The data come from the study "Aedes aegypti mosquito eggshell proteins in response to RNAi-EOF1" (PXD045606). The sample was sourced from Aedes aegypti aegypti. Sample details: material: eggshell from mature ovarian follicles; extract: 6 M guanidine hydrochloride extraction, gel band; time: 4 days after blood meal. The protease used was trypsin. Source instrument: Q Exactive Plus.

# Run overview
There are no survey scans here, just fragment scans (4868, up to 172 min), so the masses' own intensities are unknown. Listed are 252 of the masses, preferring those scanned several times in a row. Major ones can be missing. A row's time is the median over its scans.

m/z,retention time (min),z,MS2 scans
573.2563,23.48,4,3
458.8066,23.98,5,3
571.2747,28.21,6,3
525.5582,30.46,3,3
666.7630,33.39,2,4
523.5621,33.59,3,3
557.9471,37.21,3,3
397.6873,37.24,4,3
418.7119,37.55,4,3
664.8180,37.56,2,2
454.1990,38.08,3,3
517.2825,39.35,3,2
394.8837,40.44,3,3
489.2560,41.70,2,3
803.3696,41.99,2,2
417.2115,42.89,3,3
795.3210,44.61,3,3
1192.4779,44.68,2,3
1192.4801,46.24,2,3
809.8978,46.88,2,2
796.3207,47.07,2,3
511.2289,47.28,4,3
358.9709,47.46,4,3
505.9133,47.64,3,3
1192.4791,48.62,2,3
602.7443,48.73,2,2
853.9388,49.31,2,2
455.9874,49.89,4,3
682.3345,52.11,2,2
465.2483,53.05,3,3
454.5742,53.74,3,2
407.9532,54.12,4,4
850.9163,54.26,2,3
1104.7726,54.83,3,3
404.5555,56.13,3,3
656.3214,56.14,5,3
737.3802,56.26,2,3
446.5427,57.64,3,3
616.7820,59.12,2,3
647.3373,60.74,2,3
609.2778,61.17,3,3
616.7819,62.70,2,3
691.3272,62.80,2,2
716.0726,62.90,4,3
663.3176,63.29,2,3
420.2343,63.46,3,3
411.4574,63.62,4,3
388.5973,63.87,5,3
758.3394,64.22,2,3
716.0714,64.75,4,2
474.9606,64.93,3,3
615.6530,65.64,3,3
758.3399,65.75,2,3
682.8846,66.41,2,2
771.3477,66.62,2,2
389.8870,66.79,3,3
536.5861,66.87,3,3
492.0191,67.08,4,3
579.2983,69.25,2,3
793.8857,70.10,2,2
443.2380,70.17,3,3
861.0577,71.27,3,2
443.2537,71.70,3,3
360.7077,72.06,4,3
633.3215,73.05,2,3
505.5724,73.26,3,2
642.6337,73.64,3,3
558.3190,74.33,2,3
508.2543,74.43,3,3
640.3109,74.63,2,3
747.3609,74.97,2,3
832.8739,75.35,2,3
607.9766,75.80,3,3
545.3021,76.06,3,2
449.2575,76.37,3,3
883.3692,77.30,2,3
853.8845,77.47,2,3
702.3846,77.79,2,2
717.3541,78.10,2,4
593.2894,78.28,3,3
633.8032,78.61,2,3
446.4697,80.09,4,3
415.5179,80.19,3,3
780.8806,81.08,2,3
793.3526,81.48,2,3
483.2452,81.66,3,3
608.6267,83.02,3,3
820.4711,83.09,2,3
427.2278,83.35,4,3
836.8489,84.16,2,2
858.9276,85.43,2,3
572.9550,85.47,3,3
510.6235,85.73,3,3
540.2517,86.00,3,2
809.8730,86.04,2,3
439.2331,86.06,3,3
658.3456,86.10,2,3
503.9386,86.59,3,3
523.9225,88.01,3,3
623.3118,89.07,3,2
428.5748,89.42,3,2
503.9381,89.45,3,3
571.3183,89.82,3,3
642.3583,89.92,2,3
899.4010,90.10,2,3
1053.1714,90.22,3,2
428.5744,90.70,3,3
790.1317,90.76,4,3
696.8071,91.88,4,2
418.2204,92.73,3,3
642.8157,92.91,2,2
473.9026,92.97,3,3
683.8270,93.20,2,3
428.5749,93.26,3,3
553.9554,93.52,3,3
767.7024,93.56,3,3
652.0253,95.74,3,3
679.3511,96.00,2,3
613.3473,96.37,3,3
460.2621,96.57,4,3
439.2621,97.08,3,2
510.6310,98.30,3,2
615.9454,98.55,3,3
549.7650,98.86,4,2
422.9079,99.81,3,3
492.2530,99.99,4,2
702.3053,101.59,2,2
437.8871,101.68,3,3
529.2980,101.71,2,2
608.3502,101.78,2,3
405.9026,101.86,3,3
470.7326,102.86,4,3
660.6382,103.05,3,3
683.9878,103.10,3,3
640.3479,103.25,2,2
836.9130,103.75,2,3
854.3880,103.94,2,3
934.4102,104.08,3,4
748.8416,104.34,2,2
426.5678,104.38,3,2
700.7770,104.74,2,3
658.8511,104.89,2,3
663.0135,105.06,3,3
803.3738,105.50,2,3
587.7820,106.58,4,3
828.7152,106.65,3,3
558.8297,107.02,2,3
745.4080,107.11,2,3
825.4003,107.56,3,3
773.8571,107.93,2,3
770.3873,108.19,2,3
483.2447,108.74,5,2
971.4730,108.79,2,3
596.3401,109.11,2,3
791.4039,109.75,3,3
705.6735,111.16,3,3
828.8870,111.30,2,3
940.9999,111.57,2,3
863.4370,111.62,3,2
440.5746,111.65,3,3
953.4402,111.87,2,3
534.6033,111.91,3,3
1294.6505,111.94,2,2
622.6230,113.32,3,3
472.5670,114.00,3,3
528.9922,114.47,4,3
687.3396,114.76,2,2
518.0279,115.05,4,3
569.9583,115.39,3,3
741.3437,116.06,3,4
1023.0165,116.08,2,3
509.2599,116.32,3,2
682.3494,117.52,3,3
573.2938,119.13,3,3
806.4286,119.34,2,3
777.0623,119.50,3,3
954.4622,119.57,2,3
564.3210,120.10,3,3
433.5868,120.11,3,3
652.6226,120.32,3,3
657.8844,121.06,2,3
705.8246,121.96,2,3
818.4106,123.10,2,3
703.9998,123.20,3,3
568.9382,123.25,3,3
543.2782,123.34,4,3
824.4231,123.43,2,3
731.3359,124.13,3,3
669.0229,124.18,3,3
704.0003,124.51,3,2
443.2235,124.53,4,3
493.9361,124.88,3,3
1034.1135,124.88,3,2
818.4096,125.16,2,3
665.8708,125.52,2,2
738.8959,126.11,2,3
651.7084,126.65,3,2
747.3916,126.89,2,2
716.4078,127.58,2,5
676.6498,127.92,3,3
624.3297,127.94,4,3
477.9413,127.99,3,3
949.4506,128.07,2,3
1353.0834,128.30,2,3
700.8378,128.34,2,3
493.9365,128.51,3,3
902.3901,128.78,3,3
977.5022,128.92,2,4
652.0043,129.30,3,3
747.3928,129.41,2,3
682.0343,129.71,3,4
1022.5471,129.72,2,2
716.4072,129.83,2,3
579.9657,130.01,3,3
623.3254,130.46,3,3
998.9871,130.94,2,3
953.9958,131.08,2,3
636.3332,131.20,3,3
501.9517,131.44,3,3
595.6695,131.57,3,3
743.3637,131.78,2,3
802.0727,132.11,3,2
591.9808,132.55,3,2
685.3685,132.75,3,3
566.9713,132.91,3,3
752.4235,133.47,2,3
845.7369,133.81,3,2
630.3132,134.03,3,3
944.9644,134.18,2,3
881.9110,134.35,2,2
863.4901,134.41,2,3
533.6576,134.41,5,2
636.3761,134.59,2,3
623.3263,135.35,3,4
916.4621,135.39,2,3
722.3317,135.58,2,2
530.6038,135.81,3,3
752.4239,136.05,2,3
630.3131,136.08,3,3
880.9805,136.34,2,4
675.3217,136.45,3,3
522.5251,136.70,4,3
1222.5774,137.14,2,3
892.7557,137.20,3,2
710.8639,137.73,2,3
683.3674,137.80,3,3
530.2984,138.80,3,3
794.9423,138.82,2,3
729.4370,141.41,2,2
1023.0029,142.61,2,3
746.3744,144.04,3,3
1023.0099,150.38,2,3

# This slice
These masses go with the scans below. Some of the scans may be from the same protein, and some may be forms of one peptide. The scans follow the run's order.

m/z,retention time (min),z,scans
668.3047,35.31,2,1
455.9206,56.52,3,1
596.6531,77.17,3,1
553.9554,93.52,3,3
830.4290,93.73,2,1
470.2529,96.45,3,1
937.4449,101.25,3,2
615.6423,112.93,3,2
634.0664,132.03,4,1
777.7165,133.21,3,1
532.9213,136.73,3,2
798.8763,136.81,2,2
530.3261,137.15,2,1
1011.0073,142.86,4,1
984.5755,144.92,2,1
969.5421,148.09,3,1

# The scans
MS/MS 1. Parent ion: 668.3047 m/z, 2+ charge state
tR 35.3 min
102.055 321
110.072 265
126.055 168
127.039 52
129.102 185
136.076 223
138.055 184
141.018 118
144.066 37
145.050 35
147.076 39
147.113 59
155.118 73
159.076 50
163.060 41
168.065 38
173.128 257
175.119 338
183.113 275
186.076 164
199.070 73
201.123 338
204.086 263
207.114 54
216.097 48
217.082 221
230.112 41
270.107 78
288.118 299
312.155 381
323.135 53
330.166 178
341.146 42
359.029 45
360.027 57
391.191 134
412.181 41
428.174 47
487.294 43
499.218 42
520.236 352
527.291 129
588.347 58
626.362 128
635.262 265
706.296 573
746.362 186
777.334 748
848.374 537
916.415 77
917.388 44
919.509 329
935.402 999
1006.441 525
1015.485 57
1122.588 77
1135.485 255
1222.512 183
Candidate: LSEASAAADESER 0.99
Protein: AAEL002761-PC (AaeL_AAEL002761, A0A0P6J4A9)
Peak labels: 102.055 [imm(E)]; 159.076 [internal AS]; 173.128 [a2]; 175.119 [y1]; 183.113 [b2-H2O]; 199.070 [internal SE-H2O]; 201.123 [b2]; 217.082 [internal SE]; 230.112 [internal ASA]; 270.107 [internal SEA-H2O]; 288.118 [internal SEA]; 312.155 [b3-H2O]; 330.166 [b3]; 391.191 [y3]; 520.236 [y4]; 635.262 [y5]; 706.296 [y6]; 777.334 [y7]; 848.374 [y8]; 917.388 [y9-H2O]; 935.402 [y9]; 1006.441 [y10]; 1135.485 [y11]; 1222.512 [y12]

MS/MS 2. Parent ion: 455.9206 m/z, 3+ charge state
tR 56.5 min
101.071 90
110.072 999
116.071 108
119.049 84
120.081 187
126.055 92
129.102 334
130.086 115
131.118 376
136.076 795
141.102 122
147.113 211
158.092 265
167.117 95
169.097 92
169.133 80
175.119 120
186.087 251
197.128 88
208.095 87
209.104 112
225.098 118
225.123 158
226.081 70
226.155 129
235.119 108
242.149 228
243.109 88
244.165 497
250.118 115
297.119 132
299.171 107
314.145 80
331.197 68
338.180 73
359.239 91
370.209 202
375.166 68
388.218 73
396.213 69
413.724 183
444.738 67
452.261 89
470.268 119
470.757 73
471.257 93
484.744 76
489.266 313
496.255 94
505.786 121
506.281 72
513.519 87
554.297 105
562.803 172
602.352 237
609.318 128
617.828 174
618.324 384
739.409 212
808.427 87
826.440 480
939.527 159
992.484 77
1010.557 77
Candidate: IQNALSHLTGSPK 0.99
Protein: U2A'/phosphoprotein 32 family A C-terminal domain-containing protein (5571484, A0A6I8T5M5)
Peak labels: 101.071 [imm(Q)]; 110.072 [imm(H)]; 129.102 [y1-H2O]; 130.086 [y1-NH3]; 147.113 [y1]; 158.092 [internal NA-CO]; 186.087 [internal NA]; 225.098 [internal SH]; 225.123 [b2-NH3]; 226.155 [y2-H2O]; 242.149 [b2]; 243.109 [internal QN]; 244.165 [y2]; 299.171 [internal NAL]; 314.145 [internal QNA]; 331.197 [y3]; 338.180 [b3-H2O]; 370.209 [y7++]; 388.218 [y4]; 413.724 [y8++]; 470.268 [y9++]; 471.257 [y5-H2O]; 489.266 [y5]; 505.786 [y10++]; 554.297 [y11-NH3++]; 562.803 [y11++]; 602.352 [y6]; 617.828 [y12-H2O++]; 618.324 [y12-NH3++]; 739.409 [y7]; 808.427 [y8-H2O]; 826.440 [y8]; 939.527 [y9]; 1010.557 [y10]

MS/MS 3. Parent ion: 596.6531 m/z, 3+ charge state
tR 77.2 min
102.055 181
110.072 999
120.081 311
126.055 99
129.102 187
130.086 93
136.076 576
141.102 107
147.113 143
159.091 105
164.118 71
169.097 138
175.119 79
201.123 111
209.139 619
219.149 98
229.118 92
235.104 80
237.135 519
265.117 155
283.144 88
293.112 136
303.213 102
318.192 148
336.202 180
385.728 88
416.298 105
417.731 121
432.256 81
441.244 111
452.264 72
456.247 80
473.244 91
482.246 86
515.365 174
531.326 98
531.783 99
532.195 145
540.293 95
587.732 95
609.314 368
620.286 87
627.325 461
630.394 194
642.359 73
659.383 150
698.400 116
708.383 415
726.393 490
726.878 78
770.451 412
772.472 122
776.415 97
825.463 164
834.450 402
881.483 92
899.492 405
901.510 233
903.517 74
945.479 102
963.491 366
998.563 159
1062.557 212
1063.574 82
Candidate: HVVFGSVVEGM[Oxidation]DVIRK 0.99
Protein: Peptidyl-prolyl cis-trans isomerase (AaeL_AAEL011758, A0A1S4FU93)
Peak labels: 102.055 [imm(E)]; 110.072 [imm(H)]; 120.081 [imm(F)]; 129.102 [y1-H2O]; 130.086 [y1-NH3]; 147.113 [y1]; 201.123 [internal VE-CO]; 209.139 [a2]; 229.118 [internal VE]; 237.135 [b2]; 303.213 [y2]; 318.192 [b3-H2O]; 336.202 [b3]; 385.728 [y7-CH4SO++]; 416.298 [y3]; 417.731 [y7++]; 473.244 [y8-H2O++]; 482.246 [y8++]; 515.365 [y4]; 531.783 [y9++]; 540.293 [b5]; 609.314 [b6-H2O]; 627.325 [b6]; 630.394 [y5]; 698.400 [a7]; 708.383 [b7-H2O]; 726.393 [b7]; 726.878 [y13++]; 770.451 [y7-CH4SO]; 776.415 [y14++]; 825.463 [b8]; 834.450 [y7]; 899.492 [y8-CH4SO]; 945.479 [y8-H2O]; 963.491 [y8]; 998.563 [y9-CH4SO]; 1062.557 [y9]

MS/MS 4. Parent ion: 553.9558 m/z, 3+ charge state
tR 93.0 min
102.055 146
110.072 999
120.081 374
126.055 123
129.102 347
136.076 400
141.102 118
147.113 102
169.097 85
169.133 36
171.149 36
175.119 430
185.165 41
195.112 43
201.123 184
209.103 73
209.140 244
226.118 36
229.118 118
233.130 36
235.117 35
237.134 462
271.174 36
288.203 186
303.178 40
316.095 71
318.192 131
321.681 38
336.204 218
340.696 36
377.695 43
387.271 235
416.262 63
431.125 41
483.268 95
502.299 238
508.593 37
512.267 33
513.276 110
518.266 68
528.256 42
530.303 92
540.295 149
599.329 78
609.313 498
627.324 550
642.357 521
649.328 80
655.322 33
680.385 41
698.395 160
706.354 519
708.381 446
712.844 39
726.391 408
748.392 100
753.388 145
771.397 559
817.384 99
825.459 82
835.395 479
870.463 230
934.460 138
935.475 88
Relative to scan 3, this peptide measures about 128.09 Da lighter. The peaks in common include scan 3's b2, b3, b5, b6, b7 and b8. Shifted by that mass: scan 3's y2 to 175.119 (y1 here), y3 to 288.203 (y2 here), y4 to 387.271 (y3 here), y5 to 502.299 (y4 here), y7 to 706.354 (y6 here).
Candidate: HVVFGSVVEGM[Oxidation]DVIR 0.99
Protein: Peptidyl-prolyl cis-trans isomerase (AaeL_AAEL011758, A0A1S4FU93)
Peak labels: 102.055 [imm(E)]; 110.072 [imm(H)]; 120.081 [imm(F)]; 175.119 [y1]; 201.123 [internal VE-CO]; 209.140 [a2]; 229.118 [internal VE]; 233.130 [b4-H2O++]; 237.134 [b2]; 271.174 [y2-NH3]; 288.203 [y2]; 318.192 [b3-H2O]; 336.204 [b3]; 387.271 [y3]; 483.268 [b4]; 502.299 [y4]; 540.295 [b5]; 599.329 [a6]; 609.313 [b6-H2O]; 627.324 [b6]; 642.357 [y6-CH4SO]; 649.328 [y5]; 698.395 [a7]; 706.354 [y6]; 708.381 [b7-H2O]; 726.391 [b7]; 753.388 [y14-NH3++]; 771.397 [y7-CH4SO]; 817.384 [y7-H2O]; 825.459 [b8]; 835.395 [y7]; 870.463 [y8-CH4SO]; 934.460 [y8]

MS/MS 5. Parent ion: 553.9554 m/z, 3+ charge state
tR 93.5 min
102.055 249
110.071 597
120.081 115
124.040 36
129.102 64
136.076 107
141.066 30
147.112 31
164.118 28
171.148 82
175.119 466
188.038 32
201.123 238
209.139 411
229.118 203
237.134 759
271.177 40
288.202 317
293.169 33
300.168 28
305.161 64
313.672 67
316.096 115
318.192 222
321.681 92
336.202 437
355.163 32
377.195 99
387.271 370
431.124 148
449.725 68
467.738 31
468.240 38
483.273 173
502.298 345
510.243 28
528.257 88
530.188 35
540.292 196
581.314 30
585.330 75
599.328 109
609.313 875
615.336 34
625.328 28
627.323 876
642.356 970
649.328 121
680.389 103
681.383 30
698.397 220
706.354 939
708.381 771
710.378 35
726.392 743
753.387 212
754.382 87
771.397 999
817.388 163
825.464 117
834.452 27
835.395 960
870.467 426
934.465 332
The same precursor as scan 4. Shared peaks include scan 4's y1, y2, y3, y4, y5, y6, y7 and y8.
Candidate: HVVFGSVVEGM[Oxidation]DVIR 0.99
Protein: Peptidyl-prolyl cis-trans isomerase (AaeL_AAEL011758, A0A1S4FU93)
Peak labels: 102.055 [imm(E)]; 110.071 [imm(H)]; 120.081 [imm(F)]; 175.119 [y1]; 201.123 [internal VE-CO]; 209.139 [a2]; 229.118 [internal VE]; 237.134 [b2]; 271.177 [y2-NH3]; 288.202 [y2]; 305.161 [b6-H2O++]; 318.192 [b3-H2O]; 336.202 [b3]; 387.271 [y3]; 467.738 [y8++]; 483.273 [b4]; 502.298 [y4]; 540.292 [b5]; 585.330 [y5-CH4SO]; 599.328 [a6]; 609.313 [b6-H2O]; 627.323 [b6]; 642.356 [y6-CH4SO]; 649.328 [y5]; 698.397 [a7]; 706.354 [y6]; 708.381 [b7-H2O]; 726.392 [b7]; 753.387 [y14-NH3++]; 771.397 [y7-CH4SO]; 817.388 [y7-H2O]; 825.464 [b8]; 835.395 [y7]; 870.467 [y8-CH4SO]; 934.465 [y8]

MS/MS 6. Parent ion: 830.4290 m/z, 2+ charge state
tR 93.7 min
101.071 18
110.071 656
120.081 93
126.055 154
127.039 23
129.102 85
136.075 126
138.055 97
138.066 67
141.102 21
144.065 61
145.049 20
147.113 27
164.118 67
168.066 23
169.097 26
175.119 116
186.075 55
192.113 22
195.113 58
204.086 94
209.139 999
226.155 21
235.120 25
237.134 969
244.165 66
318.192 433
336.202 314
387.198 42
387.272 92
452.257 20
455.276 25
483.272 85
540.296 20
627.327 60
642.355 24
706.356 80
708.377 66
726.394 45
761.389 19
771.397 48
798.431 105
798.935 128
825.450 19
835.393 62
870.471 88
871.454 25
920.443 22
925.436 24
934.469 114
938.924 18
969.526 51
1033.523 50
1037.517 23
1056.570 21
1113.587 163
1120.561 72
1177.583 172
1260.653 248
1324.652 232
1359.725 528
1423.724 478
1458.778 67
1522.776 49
The same neutral mass as scan 5, in a different charge state and at about the same time. The peaks in common include that scan's b6, b7, b8, y1, y3, y6, y7 and y8.
Candidate: HVVFGSVVEGM[Oxidation]DVIR 0.99
Protein: Peptidyl-prolyl cis-trans isomerase (AaeL_AAEL011758, A0A1S4FU93)
Peak labels: 110.071 [imm(H)]; 120.081 [imm(F)]; 175.119 [y1]; 209.139 [a2]; 237.134 [b2]; 318.192 [b3-H2O]; 336.202 [b3]; 387.272 [y3]; 455.276 [a4]; 483.272 [b4]; 540.296 [b5]; 627.327 [b6]; 642.355 [y6-CH4SO]; 706.356 [y6]; 708.377 [b7-H2O]; 726.394 [b7]; 771.397 [y7-CH4SO]; 798.431 [precursor-CH4SO++]; 798.935 [precursor-CH4SO++ iso1]; 825.450 [b8]; 835.393 [y7]; 870.471 [y8-CH4SO]; 934.469 [y8]; 1033.523 [y9]; 1056.570 [y10-CH4SO]; 1113.587 [y11-CH4SO]; 1120.561 [y10]; 1177.583 [y11]; 1260.653 [y12-CH4SO]; 1324.652 [y12]; 1359.725 [y13-CH4SO]; 1423.724 [y13]; 1522.776 [y14]

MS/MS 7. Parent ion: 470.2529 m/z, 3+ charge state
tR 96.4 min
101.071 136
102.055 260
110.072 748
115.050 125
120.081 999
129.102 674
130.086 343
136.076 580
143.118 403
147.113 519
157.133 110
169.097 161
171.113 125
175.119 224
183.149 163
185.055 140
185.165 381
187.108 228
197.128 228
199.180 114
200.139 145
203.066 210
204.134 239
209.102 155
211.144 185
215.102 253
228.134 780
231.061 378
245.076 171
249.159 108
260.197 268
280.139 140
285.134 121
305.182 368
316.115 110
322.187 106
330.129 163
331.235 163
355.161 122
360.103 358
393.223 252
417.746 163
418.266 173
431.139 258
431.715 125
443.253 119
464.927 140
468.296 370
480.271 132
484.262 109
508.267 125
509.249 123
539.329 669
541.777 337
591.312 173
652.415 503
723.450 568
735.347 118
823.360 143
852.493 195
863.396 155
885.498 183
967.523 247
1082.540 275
Candidate: GGLVDDEALAHALK 0.99
Protein: Uncharacterized protein (5566474, A0A6I8TAY8)
Peak labels: 102.055 [imm(E)]; 110.072 [imm(H)]; 115.050 [b2]; 129.102 [y1-H2O]; 130.086 [y1-NH3]; 147.113 [y1]; 200.139 [a3]; 228.134 [b3]; 260.197 [y2]; 280.139 [internal AHA]; 316.115 [internal DEA]; 322.187 [internal LAH]; 330.129 [internal VDD]; 331.235 [y3]; 360.103 [internal DDE]; 393.223 [internal ALAH]; 417.746 [y8-H2O++]; 431.139 [internal DDEA]; 468.296 [y4]; 484.262 [y9++]; 539.329 [y5]; 541.777 [y10++]; 591.312 [y11++]; 652.415 [y6]; 723.450 [y7]; 852.493 [y8]; 967.523 [y9]; 1082.540 [y10]

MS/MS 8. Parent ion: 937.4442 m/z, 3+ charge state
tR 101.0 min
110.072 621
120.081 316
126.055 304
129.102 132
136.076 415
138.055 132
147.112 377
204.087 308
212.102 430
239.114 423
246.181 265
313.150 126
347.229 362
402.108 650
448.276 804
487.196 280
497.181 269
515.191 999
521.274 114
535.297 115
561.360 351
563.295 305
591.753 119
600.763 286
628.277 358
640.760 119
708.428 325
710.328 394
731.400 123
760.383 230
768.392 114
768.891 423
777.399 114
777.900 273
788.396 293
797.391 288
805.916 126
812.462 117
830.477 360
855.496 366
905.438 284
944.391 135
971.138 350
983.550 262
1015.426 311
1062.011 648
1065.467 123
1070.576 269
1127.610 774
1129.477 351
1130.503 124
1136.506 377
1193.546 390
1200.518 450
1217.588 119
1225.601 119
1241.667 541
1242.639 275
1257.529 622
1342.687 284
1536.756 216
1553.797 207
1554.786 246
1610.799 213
Candidate: HTGPGIM[Oxidation]SM[Oxidation]ANAGPNTNGSQFFITTVK 0.99
Protein: Peptidyl-prolyl cis-trans isomerase (AaeL_AAEL011758, A0A1S4FU93)
Peak labels: 110.072 [imm(H)]; 120.081 [imm(F)]; 129.102 [y1-H2O]; 147.112 [y1]; 212.102 [internal PN]; 239.114 [b2]; 246.181 [y2]; 313.150 [internal PNT]; 347.229 [y3]; 448.276 [y4]; 535.297 [a6]; 561.360 [y5]; 563.295 [b6]; 591.753 [b12-H2O++]; 600.763 [b12++]; 708.428 [y6]; 710.328 [b7]; 768.392 [y14-H2O++]; 768.891 [y14-NH3++]; 777.399 [y14++]; 797.391 [y15-NH3++]; 805.916 [y15++]; 855.496 [y7]; 944.391 [b9]; 983.550 [y8]; 1015.426 [b10]; 1070.576 [y9]; 1127.610 [y10]; 1129.477 [b11]; 1136.506 [b12-CH4SO]; 1200.518 [b12]; 1241.667 [y11]; 1257.529 [b13]; 1342.687 [y12]; 1536.756 [y14-NH3]; 1553.797 [y14]; 1610.799 [y15]

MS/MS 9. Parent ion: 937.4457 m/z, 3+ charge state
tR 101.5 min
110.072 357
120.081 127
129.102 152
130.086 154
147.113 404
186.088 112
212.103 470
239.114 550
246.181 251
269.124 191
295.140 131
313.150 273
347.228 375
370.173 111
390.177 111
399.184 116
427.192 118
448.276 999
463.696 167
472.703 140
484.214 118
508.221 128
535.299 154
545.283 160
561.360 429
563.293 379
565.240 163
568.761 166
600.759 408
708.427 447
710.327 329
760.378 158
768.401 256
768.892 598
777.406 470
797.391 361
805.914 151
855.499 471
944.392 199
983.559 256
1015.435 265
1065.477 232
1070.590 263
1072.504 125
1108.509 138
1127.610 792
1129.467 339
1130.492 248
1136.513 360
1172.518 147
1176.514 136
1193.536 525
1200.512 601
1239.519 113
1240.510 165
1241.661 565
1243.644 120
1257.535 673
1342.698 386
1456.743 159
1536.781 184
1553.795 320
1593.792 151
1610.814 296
Same precursor as scan 8. Shared peaks include scan 8's y9, y10, y11, y12, y14, y14++, y15 and y15++.
Candidate: HTGPGIM[Oxidation]SM[Oxidation]ANAGPNTNGSQFFITTVK 0.99
Protein: Peptidyl-prolyl cis-trans isomerase (AaeL_AAEL011758, A0A1S4FU93)
Peak labels: 110.072 [imm(H)]; 120.081 [imm(F)]; 129.102 [y1-H2O]; 130.086 [y1-NH3]; 147.113 [y1]; 186.088 [internal AN]; 212.103 [internal PN]; 239.114 [b2]; 246.181 [y2]; 269.124 [internal GPN]; 295.140 [internal PNT-H2O]; 313.150 [internal PNT]; 347.228 [y3]; 370.173 [internal GPNT]; 390.177 [b8-H2O++]; 399.184 [b8++]; 427.192 [internal PNTN]; 448.276 [y4]; 463.696 [b9-H2O++]; 472.703 [b9++]; 484.214 [internal PNTNG]; 508.221 [b10++]; 535.299 [a6]; 545.283 [b6-H2O]; 561.360 [y5]; 563.293 [b6]; 565.240 [b11++]; 600.759 [b12++]; 708.427 [y6]; 710.327 [b7]; 768.401 [y14-H2O++]; 768.892 [y14-NH3++]; 777.406 [y14++]; 797.391 [y15-NH3++]; 805.914 [y15++]; 855.499 [y7]; 944.392 [b9]; 983.559 [y8]; 1015.435 [b10]; 1065.477 [b11-CH4SO]; 1070.590 [y9]; 1127.610 [y10]; 1129.467 [b11]; 1136.513 [b12-CH4SO]; 1172.518 [a12]; 1193.536 [b13-CH4SO]; 1200.512 [b12]; 1239.519 [b13-H2O]; 1240.510 [b13-NH3]; 1241.661 [y11]; 1257.535 [b13]; 1342.698 [y12]; 1456.743 [y13]; 1536.781 [y14-NH3]; 1553.795 [y14]; 1593.792 [y15-NH3]; 1610.814 [y15]

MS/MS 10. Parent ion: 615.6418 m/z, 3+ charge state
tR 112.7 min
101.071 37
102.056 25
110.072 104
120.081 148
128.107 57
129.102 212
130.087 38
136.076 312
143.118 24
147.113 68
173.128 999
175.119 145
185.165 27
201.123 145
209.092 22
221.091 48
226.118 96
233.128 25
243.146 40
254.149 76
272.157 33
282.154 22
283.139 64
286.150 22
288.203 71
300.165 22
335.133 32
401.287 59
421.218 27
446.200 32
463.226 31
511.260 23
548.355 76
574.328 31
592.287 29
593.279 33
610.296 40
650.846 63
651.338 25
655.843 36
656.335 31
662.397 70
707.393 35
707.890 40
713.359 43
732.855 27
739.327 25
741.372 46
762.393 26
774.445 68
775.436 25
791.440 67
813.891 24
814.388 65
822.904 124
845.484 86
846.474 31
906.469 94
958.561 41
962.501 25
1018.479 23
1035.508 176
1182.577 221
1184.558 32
Candidate: SIYGNKFEDENFILR 0.99
Protein: Peptidyl-prolyl cis-trans isomerase (AaeL_AAEL011758, A0A1S4FU93)
Peak labels: 102.056 [imm(E)]; 120.081 [imm(F)]; 136.076 [imm(Y)]; 173.128 [a2]; 175.119 [y1]; 201.123 [b2]; 221.091 [internal YG]; 243.146 [internal NK]; 288.203 [y2]; 300.165 [internal GNK]; 335.133 [internal YGN]; 401.287 [y3]; 463.226 [internal YGNK]; 548.355 [y4]; 655.843 [y10++]; 662.397 [y5]; 732.855 [y12-NH3++]; 741.372 [y12++]; 791.440 [y6]; 813.891 [y13-H2O++]; 814.388 [y13-NH3++]; 822.904 [y13++]; 906.469 [y7]; 1018.479 [y8-NH3]; 1035.508 [y8]; 1182.577 [y9]

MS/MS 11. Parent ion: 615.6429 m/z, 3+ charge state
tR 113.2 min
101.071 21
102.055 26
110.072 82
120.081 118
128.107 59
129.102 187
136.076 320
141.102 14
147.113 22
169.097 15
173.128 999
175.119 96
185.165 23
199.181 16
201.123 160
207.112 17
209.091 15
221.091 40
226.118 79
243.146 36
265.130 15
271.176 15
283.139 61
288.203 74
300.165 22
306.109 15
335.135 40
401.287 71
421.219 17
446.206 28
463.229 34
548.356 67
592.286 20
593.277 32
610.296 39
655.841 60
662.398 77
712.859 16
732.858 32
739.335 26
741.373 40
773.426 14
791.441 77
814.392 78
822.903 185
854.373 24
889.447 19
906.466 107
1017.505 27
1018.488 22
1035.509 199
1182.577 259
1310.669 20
The same precursor as scan 10. Shared peaks include that scan's y5, y6, y7, y8, y9, y10++, y12++ and y13++.
Candidate: SIYGNKFEDENFILR 0.99
Protein: Peptidyl-prolyl cis-trans isomerase (AaeL_AAEL011758, A0A1S4FU93)
Peak labels: 102.055 [imm(E)]; 120.081 [imm(F)]; 136.076 [imm(Y)]; 173.128 [a2]; 175.119 [y1]; 201.123 [b2]; 221.091 [internal YG]; 243.146 [internal NK]; 271.176 [y2-NH3]; 288.203 [y2]; 300.165 [internal GNK]; 335.135 [internal YGN]; 401.287 [y3]; 463.229 [internal YGNK]; 548.356 [y4]; 655.841 [y10++]; 662.398 [y5]; 712.859 [y11++]; 732.858 [y12-NH3++]; 741.373 [y12++]; 773.426 [y6-H2O]; 791.441 [y6]; 814.392 [y13-NH3++]; 822.903 [y13++]; 889.447 [y7-NH3]; 906.466 [y7]; 1017.505 [y8-H2O]; 1018.488 [y8-NH3]; 1035.509 [y8]; 1182.577 [y9]; 1310.669 [y10]

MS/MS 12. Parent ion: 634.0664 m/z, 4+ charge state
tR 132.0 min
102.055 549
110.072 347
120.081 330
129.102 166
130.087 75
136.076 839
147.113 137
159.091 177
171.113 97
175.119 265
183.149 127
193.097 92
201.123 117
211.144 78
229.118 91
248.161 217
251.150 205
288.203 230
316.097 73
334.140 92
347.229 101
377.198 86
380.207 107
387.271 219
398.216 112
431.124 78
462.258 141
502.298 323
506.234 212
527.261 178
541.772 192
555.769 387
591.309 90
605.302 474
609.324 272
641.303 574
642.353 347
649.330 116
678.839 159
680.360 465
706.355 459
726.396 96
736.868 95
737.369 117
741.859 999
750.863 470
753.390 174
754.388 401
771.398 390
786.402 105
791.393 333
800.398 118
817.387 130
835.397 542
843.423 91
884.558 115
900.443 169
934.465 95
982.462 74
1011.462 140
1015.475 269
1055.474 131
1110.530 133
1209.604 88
Against scan 4, the neutral mass is about 873.39 Da heavier. Shared peaks include scan 4's y1, y2, y3, y4, y5, y6, y7 and y8. Shifted by that mass: scan 4's b2 to 1110.530 (b9 here), b3 to 1209.604 (b10 here).
Candidate: TSWLDDRHVVFGSVVEGM[Oxidation]DVIR 0.99
Protein: Peptidyl-prolyl cis-trans isomerase (AaeL_AAEL011758, A0A1S4FU93)
Peak labels: 102.055 [imm(E)]; 110.072 [imm(H)]; 120.081 [imm(F)]; 159.091 [imm(W)]; 175.119 [y1]; 201.123 [internal LD-CO]; 229.118 [internal LD]; 288.203 [y2]; 387.271 [y3]; 502.298 [y4]; 506.234 [b8++]; 555.769 [b9++]; 605.302 [b10++]; 642.353 [y6-CH4SO]; 649.330 [y5]; 678.839 [b11++]; 706.355 [y6]; 741.859 [b13-H2O++]; 750.863 [b13++]; 753.390 [y14-NH3++]; 771.398 [y7-CH4SO]; 791.393 [b14-H2O++]; 800.398 [b14++]; 817.387 [y7-H2O]; 835.397 [y7]; 934.465 [y8]; 1011.462 [b8]; 1110.530 [b9]; 1209.604 [b10]
Probable co-eluting peptide: HLFENLEDGYAFDVTK, charge 3, m/z 633.30; its peaks: 147.113 [y1]; 248.161 [y2]; 251.150 [b2]; 347.229 [y3]; 398.216 [b3]; 462.258 [y4]; 527.261 [b4]; 609.324 [y5]; 641.303 [b5]; 680.360 [y6]; 754.388 [b6]; 843.423 [y7]; 900.443 [y8]; 1015.475 [y9]; 1055.474 [b9]

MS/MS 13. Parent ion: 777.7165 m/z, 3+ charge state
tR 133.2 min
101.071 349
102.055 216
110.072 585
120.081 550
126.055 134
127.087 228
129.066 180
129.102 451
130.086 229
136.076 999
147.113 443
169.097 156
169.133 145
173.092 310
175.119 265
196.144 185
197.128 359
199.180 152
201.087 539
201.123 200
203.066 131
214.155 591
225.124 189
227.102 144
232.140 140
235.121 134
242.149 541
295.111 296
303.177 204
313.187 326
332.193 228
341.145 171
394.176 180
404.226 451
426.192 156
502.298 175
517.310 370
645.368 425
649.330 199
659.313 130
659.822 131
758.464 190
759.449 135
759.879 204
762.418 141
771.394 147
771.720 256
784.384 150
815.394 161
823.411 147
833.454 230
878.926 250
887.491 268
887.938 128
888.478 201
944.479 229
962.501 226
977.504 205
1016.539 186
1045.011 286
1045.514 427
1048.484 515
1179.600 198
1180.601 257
Candidate: IQAIENDLDQTQEALM[Oxidation]AVNAK 0.90
Protein: AAEL002761-PC (AaeL_AAEL002761, A0A0P6J4A9)
Peak labels: 101.071 [imm(Q)]; 102.055 [imm(E)]; 129.102 [y1-H2O]; 130.086 [y1-NH3]; 147.113 [y1]; 201.123 [y2-NH3]; 214.155 [a2]; 225.124 [b2-NH3]; 242.149 [b2]; 313.187 [b3]; 332.193 [y3]; 502.298 [y5]; 649.330 [y6]; 762.418 [y7]; 771.720 [precursor-H2O+++]; 784.384 [b7]; 833.454 [y8]; 944.479 [y9-H2O]; 962.501 [y9]; 1045.514 [y19++]

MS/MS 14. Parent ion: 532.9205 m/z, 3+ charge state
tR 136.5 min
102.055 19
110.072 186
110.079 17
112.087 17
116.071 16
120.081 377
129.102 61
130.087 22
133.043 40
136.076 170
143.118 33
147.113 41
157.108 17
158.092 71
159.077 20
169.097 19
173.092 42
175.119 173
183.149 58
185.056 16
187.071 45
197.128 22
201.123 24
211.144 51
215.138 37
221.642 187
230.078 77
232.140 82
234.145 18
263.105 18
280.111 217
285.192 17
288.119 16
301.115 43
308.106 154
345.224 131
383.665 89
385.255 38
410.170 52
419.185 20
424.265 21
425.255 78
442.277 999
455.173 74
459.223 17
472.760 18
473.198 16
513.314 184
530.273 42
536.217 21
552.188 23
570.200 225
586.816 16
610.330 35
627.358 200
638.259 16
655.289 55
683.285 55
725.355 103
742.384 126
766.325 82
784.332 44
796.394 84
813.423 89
Candidate: C[Carbamidomethyl]FFDLTADNAPLGR 0.99
Protein: Peptidyl-prolyl cis-trans isomerase (AaeL_AAEL011758, A0A1S4FU93)
Peak labels: 112.087 [imm(R-NH3)]; 120.081 [imm(F)]; 133.043 [a1]; 157.108 [y1-H2O]; 158.092 [y1-NH3]; 159.077 [internal AD-CO]; 169.097 [internal AP]; 173.092 [internal TA]; 175.119 [y1]; 183.149 [internal PL-CO]; 187.071 [internal AD]; 197.128 [internal LT-H2O]; 211.144 [internal PL]; 215.138 [internal LT]; 221.642 [y4++]; 230.078 [internal DN]; 232.140 [y2]; 263.105 [internal FD]; 280.111 [a2]; 288.119 [internal TAD]; 301.115 [internal ADN]; 308.106 [b2]; 345.224 [y3]; 410.170 [internal FFD]; 424.265 [y4-H2O]; 425.255 [y4-NH3]; 442.277 [y4]; 455.173 [b3]; 513.314 [y5]; 552.188 [b4-H2O]; 570.200 [b4]; 610.330 [y6-NH3]; 627.358 [y6]; 655.289 [a5]; 683.285 [b5]; 725.355 [y7-NH3]; 742.384 [y7]; 766.325 [b6-H2O]; 784.332 [b6]; 796.394 [y8-NH3]; 813.423 [y8]

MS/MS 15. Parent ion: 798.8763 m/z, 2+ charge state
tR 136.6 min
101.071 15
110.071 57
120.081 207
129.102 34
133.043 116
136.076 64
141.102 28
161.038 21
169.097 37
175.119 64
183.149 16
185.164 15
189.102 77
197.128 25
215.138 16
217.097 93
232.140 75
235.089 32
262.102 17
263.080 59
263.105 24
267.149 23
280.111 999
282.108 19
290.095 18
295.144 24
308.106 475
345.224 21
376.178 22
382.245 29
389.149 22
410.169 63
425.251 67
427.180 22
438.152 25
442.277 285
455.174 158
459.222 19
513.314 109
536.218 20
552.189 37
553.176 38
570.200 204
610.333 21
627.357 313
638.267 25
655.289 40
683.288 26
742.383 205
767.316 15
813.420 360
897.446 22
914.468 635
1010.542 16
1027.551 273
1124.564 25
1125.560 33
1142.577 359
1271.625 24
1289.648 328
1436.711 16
Same neutral mass as scan 14, in a different charge state and at about the same time. Shared peaks include that scan's y1, y2, y3, y4, y5, y6, y7 and y8.
Candidate: C[Carbamidomethyl]FFDLTADNAPLGR 0.99
Protein: Peptidyl-prolyl cis-trans isomerase (AaeL_AAEL011758, A0A1S4FU93)
Peak labels: 120.081 [imm(F)]; 133.043 [a1]; 141.102 [internal AP-CO]; 169.097 [internal AP]; 175.119 [y1]; 197.128 [internal LT-H2O]; 215.138 [internal LT]; 232.140 [y2]; 267.149 [internal FF-CO]; 280.111 [a2]; 290.095 [b2-H2O]; 295.144 [internal FF]; 308.106 [b2]; 345.224 [y3]; 410.169 [internal FFD]; 425.251 [y4-NH3]; 427.180 [a3]; 442.277 [y4]; 455.174 [b3]; 513.314 [y5]; 552.189 [b4-H2O]; 570.200 [b4]; 610.333 [y6-NH3]; 627.357 [y6]; 655.289 [a5]; 683.288 [b5]; 742.383 [y7]; 813.420 [y8]; 897.446 [y9-NH3]; 914.468 [y9]; 1027.551 [y10]; 1124.564 [y11-H2O]; 1125.560 [y11-NH3]; 1142.577 [y11]; 1271.625 [y12-H2O]; 1289.648 [y12]; 1436.711 [y13]

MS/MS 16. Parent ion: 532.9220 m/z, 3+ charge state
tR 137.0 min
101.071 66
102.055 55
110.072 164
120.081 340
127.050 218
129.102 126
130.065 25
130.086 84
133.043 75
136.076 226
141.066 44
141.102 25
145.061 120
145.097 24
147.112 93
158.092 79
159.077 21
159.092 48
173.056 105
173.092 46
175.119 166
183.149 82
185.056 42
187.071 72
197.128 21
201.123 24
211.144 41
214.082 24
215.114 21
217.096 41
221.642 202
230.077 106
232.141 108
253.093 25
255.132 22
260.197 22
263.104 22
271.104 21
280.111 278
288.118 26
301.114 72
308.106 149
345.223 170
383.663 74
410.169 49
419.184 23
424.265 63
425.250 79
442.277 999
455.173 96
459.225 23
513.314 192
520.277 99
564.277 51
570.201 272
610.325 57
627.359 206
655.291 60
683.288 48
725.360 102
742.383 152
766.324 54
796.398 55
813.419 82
The same precursor as scan 14. Recurring here: that scan's y2, y3, y4, y4++, y5, y6, y7 and y8.
Candidate: C[Carbamidomethyl]FFDLTADNAPLGR 0.99
Protein: Peptidyl-prolyl cis-trans isomerase (AaeL_AAEL011758, A0A1S4FU93)
Peak labels: 120.081 [imm(F)]; 133.043 [a1]; 145.097 [internal TA-CO]; 158.092 [y1-NH3]; 159.077 [internal AD-CO]; 173.092 [internal TA]; 175.119 [y1]; 183.149 [internal PL-CO]; 187.071 [internal AD]; 211.144 [internal PL]; 215.114 [y2-NH3]; 221.642 [y4++]; 230.077 [internal DN]; 232.141 [y2]; 263.104 [internal FD]; 280.111 [a2]; 288.118 [internal TAD]; 301.114 [internal ADN]; 308.106 [b2]; 345.223 [y3]; 410.169 [internal FFD]; 424.265 [y4-H2O]; 425.250 [y4-NH3]; 442.277 [y4]; 455.173 [b3]; 513.314 [y5]; 570.201 [b4]; 610.325 [y6-NH3]; 627.359 [y6]; 655.291 [a5]; 683.288 [b5]; 725.360 [y7-NH3]; 742.383 [y7]; 766.324 [b6-H2O]; 796.398 [y8-NH3]; 813.419 [y8]

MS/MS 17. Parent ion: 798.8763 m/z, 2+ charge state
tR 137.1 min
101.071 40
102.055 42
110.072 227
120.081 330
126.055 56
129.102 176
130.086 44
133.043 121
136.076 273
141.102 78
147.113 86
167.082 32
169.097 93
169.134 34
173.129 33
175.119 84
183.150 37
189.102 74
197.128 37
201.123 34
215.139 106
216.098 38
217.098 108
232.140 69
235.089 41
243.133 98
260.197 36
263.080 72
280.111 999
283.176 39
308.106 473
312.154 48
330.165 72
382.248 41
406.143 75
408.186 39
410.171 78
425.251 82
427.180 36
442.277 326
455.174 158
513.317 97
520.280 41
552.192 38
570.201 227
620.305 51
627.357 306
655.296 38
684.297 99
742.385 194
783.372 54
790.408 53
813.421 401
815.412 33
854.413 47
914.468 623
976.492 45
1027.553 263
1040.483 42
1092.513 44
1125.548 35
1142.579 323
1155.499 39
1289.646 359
Same precursor as scan 15. Shared peaks include scan 15's y5, y6, y7, y8, y9, y10, y11 and y12.
Candidate: C[Carbamidomethyl]FFDLTADNAPLGR 0.99
Protein: Peptidyl-prolyl cis-trans isomerase (AaeL_AAEL011758, A0A1S4FU93)
Peak labels: 120.081 [imm(F)]; 133.043 [a1]; 141.102 [internal AP-CO]; 169.097 [internal AP]; 175.119 [y1]; 197.128 [internal LT-H2O]; 215.139 [internal LT]; 232.140 [y2]; 280.111 [a2]; 308.106 [b2]; 312.154 [internal DLT-H2O]; 330.165 [internal DLT]; 410.171 [internal FFD]; 425.251 [y4-NH3]; 427.180 [a3]; 442.277 [y4]; 455.174 [b3]; 513.317 [y5]; 552.192 [b4-H2O]; 570.201 [b4]; 627.357 [y6]; 742.385 [y7]; 813.421 [y8]; 914.468 [y9]; 1027.553 [y10]; 1125.548 [y11-NH3]; 1142.579 [y11]; 1289.646 [y12]

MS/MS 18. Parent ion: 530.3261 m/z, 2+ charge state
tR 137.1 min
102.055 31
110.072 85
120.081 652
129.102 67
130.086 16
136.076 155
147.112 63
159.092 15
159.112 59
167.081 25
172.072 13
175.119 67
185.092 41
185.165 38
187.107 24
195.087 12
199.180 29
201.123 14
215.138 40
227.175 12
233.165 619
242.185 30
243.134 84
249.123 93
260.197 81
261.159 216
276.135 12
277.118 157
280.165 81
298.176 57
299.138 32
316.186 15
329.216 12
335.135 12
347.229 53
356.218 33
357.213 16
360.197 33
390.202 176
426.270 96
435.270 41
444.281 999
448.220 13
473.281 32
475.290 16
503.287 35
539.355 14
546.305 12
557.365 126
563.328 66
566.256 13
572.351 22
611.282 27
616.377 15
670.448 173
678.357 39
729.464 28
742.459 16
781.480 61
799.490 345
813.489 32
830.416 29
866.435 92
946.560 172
Candidate: IFELIPSLK 0.99
Protein: U2A'/phosphoprotein 32 family A C-terminal domain-containing protein (5571484, A0A6I8T5M5)
Peak labels: 102.055 [imm(E)]; 120.081 [imm(F)]; 129.102 [y1-H2O]; 130.086 [y1-NH3]; 147.112 [y1]; 167.081 [internal PS-H2O]; 185.092 [internal PS]; 199.180 [internal LI-CO]; 201.123 [internal SL]; 215.138 [internal EL-CO]; 227.175 [internal LI]; 233.165 [a2]; 242.185 [y2-H2O]; 243.134 [internal EL]; 249.123 [internal FE-CO]; 260.197 [y2]; 261.159 [b2]; 277.118 [internal FE]; 280.165 [internal IPS-H2O]; 298.176 [internal IPS]; 329.216 [y3-H2O]; 347.229 [y3]; 356.218 [internal ELI]; 390.202 [b3]; 426.270 [y4-H2O]; 444.281 [y4]; 475.290 [a4]; 503.287 [b4]; 539.355 [y5-H2O]; 557.365 [y5]; 670.448 [y6]; 781.480 [y7-H2O]; 799.490 [y7]; 946.560 [y8]

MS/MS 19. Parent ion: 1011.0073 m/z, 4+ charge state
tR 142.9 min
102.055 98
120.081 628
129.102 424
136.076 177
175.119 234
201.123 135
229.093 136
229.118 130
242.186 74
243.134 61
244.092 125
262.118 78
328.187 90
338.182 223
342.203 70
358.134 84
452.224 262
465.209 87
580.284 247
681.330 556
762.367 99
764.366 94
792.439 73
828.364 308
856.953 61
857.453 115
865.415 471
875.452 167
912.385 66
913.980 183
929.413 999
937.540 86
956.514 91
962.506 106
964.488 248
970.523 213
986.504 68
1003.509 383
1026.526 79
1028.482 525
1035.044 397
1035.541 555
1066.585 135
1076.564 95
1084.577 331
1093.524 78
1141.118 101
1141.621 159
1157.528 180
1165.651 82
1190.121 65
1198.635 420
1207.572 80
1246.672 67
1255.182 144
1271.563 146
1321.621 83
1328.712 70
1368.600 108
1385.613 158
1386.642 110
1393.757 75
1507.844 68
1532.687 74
Candidate: IKDFEELQPLKELENLEVLDLFNNEVTM[Oxidation]TQNYR 0.98
Protein: U2A'/phosphoprotein 32 family A C-terminal domain-containing protein (5571484, A0A6I8T5M5)
Peak labels: 102.055 [imm(E)]; 120.081 [imm(F)]; 136.076 [imm(Y)]; 175.119 [y1]; 201.123 [internal VT]; 229.093 [internal NN]; 229.118 [internal EV]; 242.186 [b2]; 243.134 [internal EL]; 244.092 [internal EN]; 262.118 [internal FN]; 328.187 [internal VLD]; 338.182 [y2]; 342.203 [internal LEV]; 358.134 [internal NNE]; 452.224 [y3]; 465.209 [y7++]; 580.284 [y4]; 681.330 [y5]; 762.367 [b6]; 764.366 [y6-CH4SO]; 792.439 [b13++]; 828.364 [y6]; 856.953 [b14++]; 857.453 [b14++ iso1]; 865.415 [y7-CH4SO]; 875.452 [b7]; 912.385 [y7-NH3]; 913.980 [b15++]; 929.413 [y7]; 964.488 [y8-CH4SO]; 970.523 [b16++]; 1003.509 [b8]; 1026.526 [b17-NH3++]; 1028.482 [y8]; 1035.044 [b17++]; 1035.541 [b17++ iso1]; 1084.577 [b18++]; 1093.524 [y9-CH4SO]; 1141.118 [b19++]; 1141.621 [b19++ iso1]; 1157.528 [y9]; 1190.121 [b20-NH3++]; 1198.635 [b20++]; 1207.572 [y10-CH4SO]; 1246.672 [b21-NH3++]; 1255.182 [b21++]; 1271.563 [y10]; 1321.621 [y11-CH4SO]; 1328.712 [b22++]; 1385.613 [y11]; 1532.687 [y12]

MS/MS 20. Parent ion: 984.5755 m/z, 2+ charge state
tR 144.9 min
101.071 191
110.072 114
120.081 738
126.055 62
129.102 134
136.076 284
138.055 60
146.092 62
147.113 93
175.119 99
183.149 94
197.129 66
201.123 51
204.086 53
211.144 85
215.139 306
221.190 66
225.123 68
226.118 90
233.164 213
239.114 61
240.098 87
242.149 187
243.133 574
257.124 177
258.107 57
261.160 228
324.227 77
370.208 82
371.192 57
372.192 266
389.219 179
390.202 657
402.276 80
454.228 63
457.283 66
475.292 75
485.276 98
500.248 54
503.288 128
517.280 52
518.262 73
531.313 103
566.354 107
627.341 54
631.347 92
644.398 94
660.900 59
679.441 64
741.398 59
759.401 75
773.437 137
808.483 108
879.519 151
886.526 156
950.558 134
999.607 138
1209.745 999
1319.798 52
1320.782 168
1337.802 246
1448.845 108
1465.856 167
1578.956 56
Candidate: EIFLQQPILLELEAALK 0.99
Protein: Serine/threonine-protein phosphatase (AaeL_AAEL013181, Q16JX4)
Peak labels: 101.071 [imm(Q)]; 120.081 [imm(F)]; 129.102 [y1-H2O]; 147.113 [y1]; 183.149 [internal PI-CO]; 211.144 [internal PI]; 215.139 [a2]; 225.123 [b2-H2O]; 226.118 [internal QP]; 233.164 [internal IF-CO]; 242.149 [internal LQ]; 243.133 [b2]; 257.124 [internal QQ]; 261.160 [internal IF]; 324.227 [internal PIL]; 370.208 [internal LQQ]; 372.192 [b3-H2O]; 389.219 [internal FLQ]; 390.202 [b3]; 402.276 [y4]; 475.292 [a4]; 485.276 [b4-H2O]; 503.288 [b4]; 517.280 [internal FLQQ]; 531.313 [y5]; 566.354 [internal PILLE]; 631.347 [b5]; 644.398 [y6]; 660.900 [y12-NH3++]; 679.441 [internal PILLEL]; 741.398 [b6-H2O]; 759.401 [b6]; 773.437 [y7]; 886.526 [y8]; 999.607 [y9]; 1209.745 [y11]; 1319.798 [y12-H2O]; 1320.782 [y12-NH3]; 1337.802 [y12]; 1448.845 [y13-NH3]; 1465.856 [y13]; 1578.956 [y14]

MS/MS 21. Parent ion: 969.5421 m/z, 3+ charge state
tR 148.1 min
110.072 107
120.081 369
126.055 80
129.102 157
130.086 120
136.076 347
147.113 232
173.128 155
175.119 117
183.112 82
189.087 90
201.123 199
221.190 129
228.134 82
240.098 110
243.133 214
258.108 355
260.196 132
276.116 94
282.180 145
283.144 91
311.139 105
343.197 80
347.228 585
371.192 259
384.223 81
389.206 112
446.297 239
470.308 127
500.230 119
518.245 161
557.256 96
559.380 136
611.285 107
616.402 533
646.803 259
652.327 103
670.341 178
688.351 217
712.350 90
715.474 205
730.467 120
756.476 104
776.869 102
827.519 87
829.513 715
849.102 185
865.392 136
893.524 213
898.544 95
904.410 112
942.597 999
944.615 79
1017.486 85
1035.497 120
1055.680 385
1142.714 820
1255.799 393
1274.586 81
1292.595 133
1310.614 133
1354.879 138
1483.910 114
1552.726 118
Candidate: STSIEGLTDSFTALEVLSLINVGLVSLK 0.90
Protein: U2A'/phosphoprotein 32 family A C-terminal domain-containing protein (5571484, A0A6I8T5M5)
Peak labels: 120.081 [imm(F)]; 129.102 [y1-H2O]; 130.086 [y1-NH3]; 147.113 [y1]; 173.128 [internal SI-CO]; 183.112 [internal SI-H2O]; 189.087 [b2]; 201.123 [internal SI]; 228.134 [internal IN]; 243.133 [internal IE]; 258.108 [b3-H2O]; 260.196 [y2]; 276.116 [b3]; 347.228 [y3]; 371.192 [b4-H2O]; 384.223 [internal INVG]; 389.206 [b4]; 446.297 [y4]; 500.230 [b5-H2O]; 518.245 [b5]; 557.256 [b6-H2O]; 559.380 [y5]; 616.402 [y6]; 670.341 [b7-H2O]; 688.351 [b7]; 715.474 [y7]; 829.513 [y8]; 942.597 [y9]; 1055.680 [y10]; 1142.714 [y11]; 1255.799 [y12]; 1292.595 [b13-H2O]; 1310.614 [b13]; 1483.910 [y14]; 1552.726 [b15]

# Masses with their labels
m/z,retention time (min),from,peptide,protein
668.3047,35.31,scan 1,LSEASAAADESER,AAEL002761-PC (A0A0P6J4A9)
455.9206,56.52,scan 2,IQNALSHLTGSPK,U2A'/phosphoprotein 32 family A C-terminal domain-containing protein (A0A6I8T5M5)
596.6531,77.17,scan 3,HVVFGSVVEGM[Oxidation]DVIRK,Peptidyl-prolyl cis-trans isomerase (A0A1S4FU93)
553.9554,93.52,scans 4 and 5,HVVFGSVVEGM[Oxidation]DVIR,Peptidyl-prolyl cis-trans isomerase (A0A1S4FU93)
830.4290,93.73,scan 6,HVVFGSVVEGM[Oxidation]DVIR,Peptidyl-prolyl cis-trans isomerase (A0A1S4FU93)
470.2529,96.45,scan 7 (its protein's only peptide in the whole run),GGLVDDEALAHALK,Uncharacterized protein (A0A6I8TAY8) (rests on one peptide)
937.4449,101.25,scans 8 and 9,HTGPGIM[Oxidation]SM[Oxidation]ANAGPNTNGSQFFITTVK,Peptidyl-prolyl cis-trans isomerase (A0A1S4FU93)
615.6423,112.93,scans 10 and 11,SIYGNKFEDENFILR,Peptidyl-prolyl cis-trans isomerase (A0A1S4FU93)
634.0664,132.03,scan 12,TSWLDDRHVVFGSVVEGM[Oxidation]DVIR,Peptidyl-prolyl cis-trans isomerase (A0A1S4FU93)
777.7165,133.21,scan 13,IQAIENDLDQTQEALM[Oxidation]AVNAK,AAEL002761-PC (A0A0P6J4A9)
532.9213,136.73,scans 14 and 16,C[Carbamidomethyl]FFDLTADNAPLGR,Peptidyl-prolyl cis-trans isomerase (A0A1S4FU93)
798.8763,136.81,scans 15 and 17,C[Carbamidomethyl]FFDLTADNAPLGR,Peptidyl-prolyl cis-trans isomerase (A0A1S4FU93)
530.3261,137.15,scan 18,IFELIPSLK,U2A'/phosphoprotein 32 family A C-terminal domain-containing protein (A0A6I8T5M5)
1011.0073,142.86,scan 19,IKDFEELQPLKELENLEVLDLFNNEVTM[Oxidation]TQNYR,U2A'/phosphoprotein 32 family A C-terminal domain-containing protein (A0A6I8T5M5)
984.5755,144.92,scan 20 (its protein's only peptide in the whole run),EIFLQQPILLELEAALK,Serine/threonine-protein phosphatase (Q16JX4) (rests on one peptide)
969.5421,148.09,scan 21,STSIEGLTDSFTALEVLSLINVGLVSLK,U2A'/phosphoprotein 32 family A C-terminal domain-containing protein (A0A6I8T5M5)

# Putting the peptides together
- Scans 1 and 13: 2 peptides of AAEL002761-PC (AaeL_AAEL002761, A0A0P6J4A9). These scans cover residues 50-70 and 113-125 of its 285 residues.
- Scans 2, 18, 19 and 21: 4 peptides of U2A'/phosphoprotein 32 family A C-terminal domain-containing protein (5571484, A0A6I8T5M5). These scans cover residues 27-54, 72-84, 95-127 and 130-138 of its 392 residues.
- Scans 3, 4, 5, 6, 8, 9, 10, 11, 12, 14, 15, 16 and 17: 6 peptides of Peptidyl-prolyl cis-trans isomerase (AaeL_AAEL011758, A0A1S4FU93). These scans cover residues 48-61 and 119-183 of its 206 residues.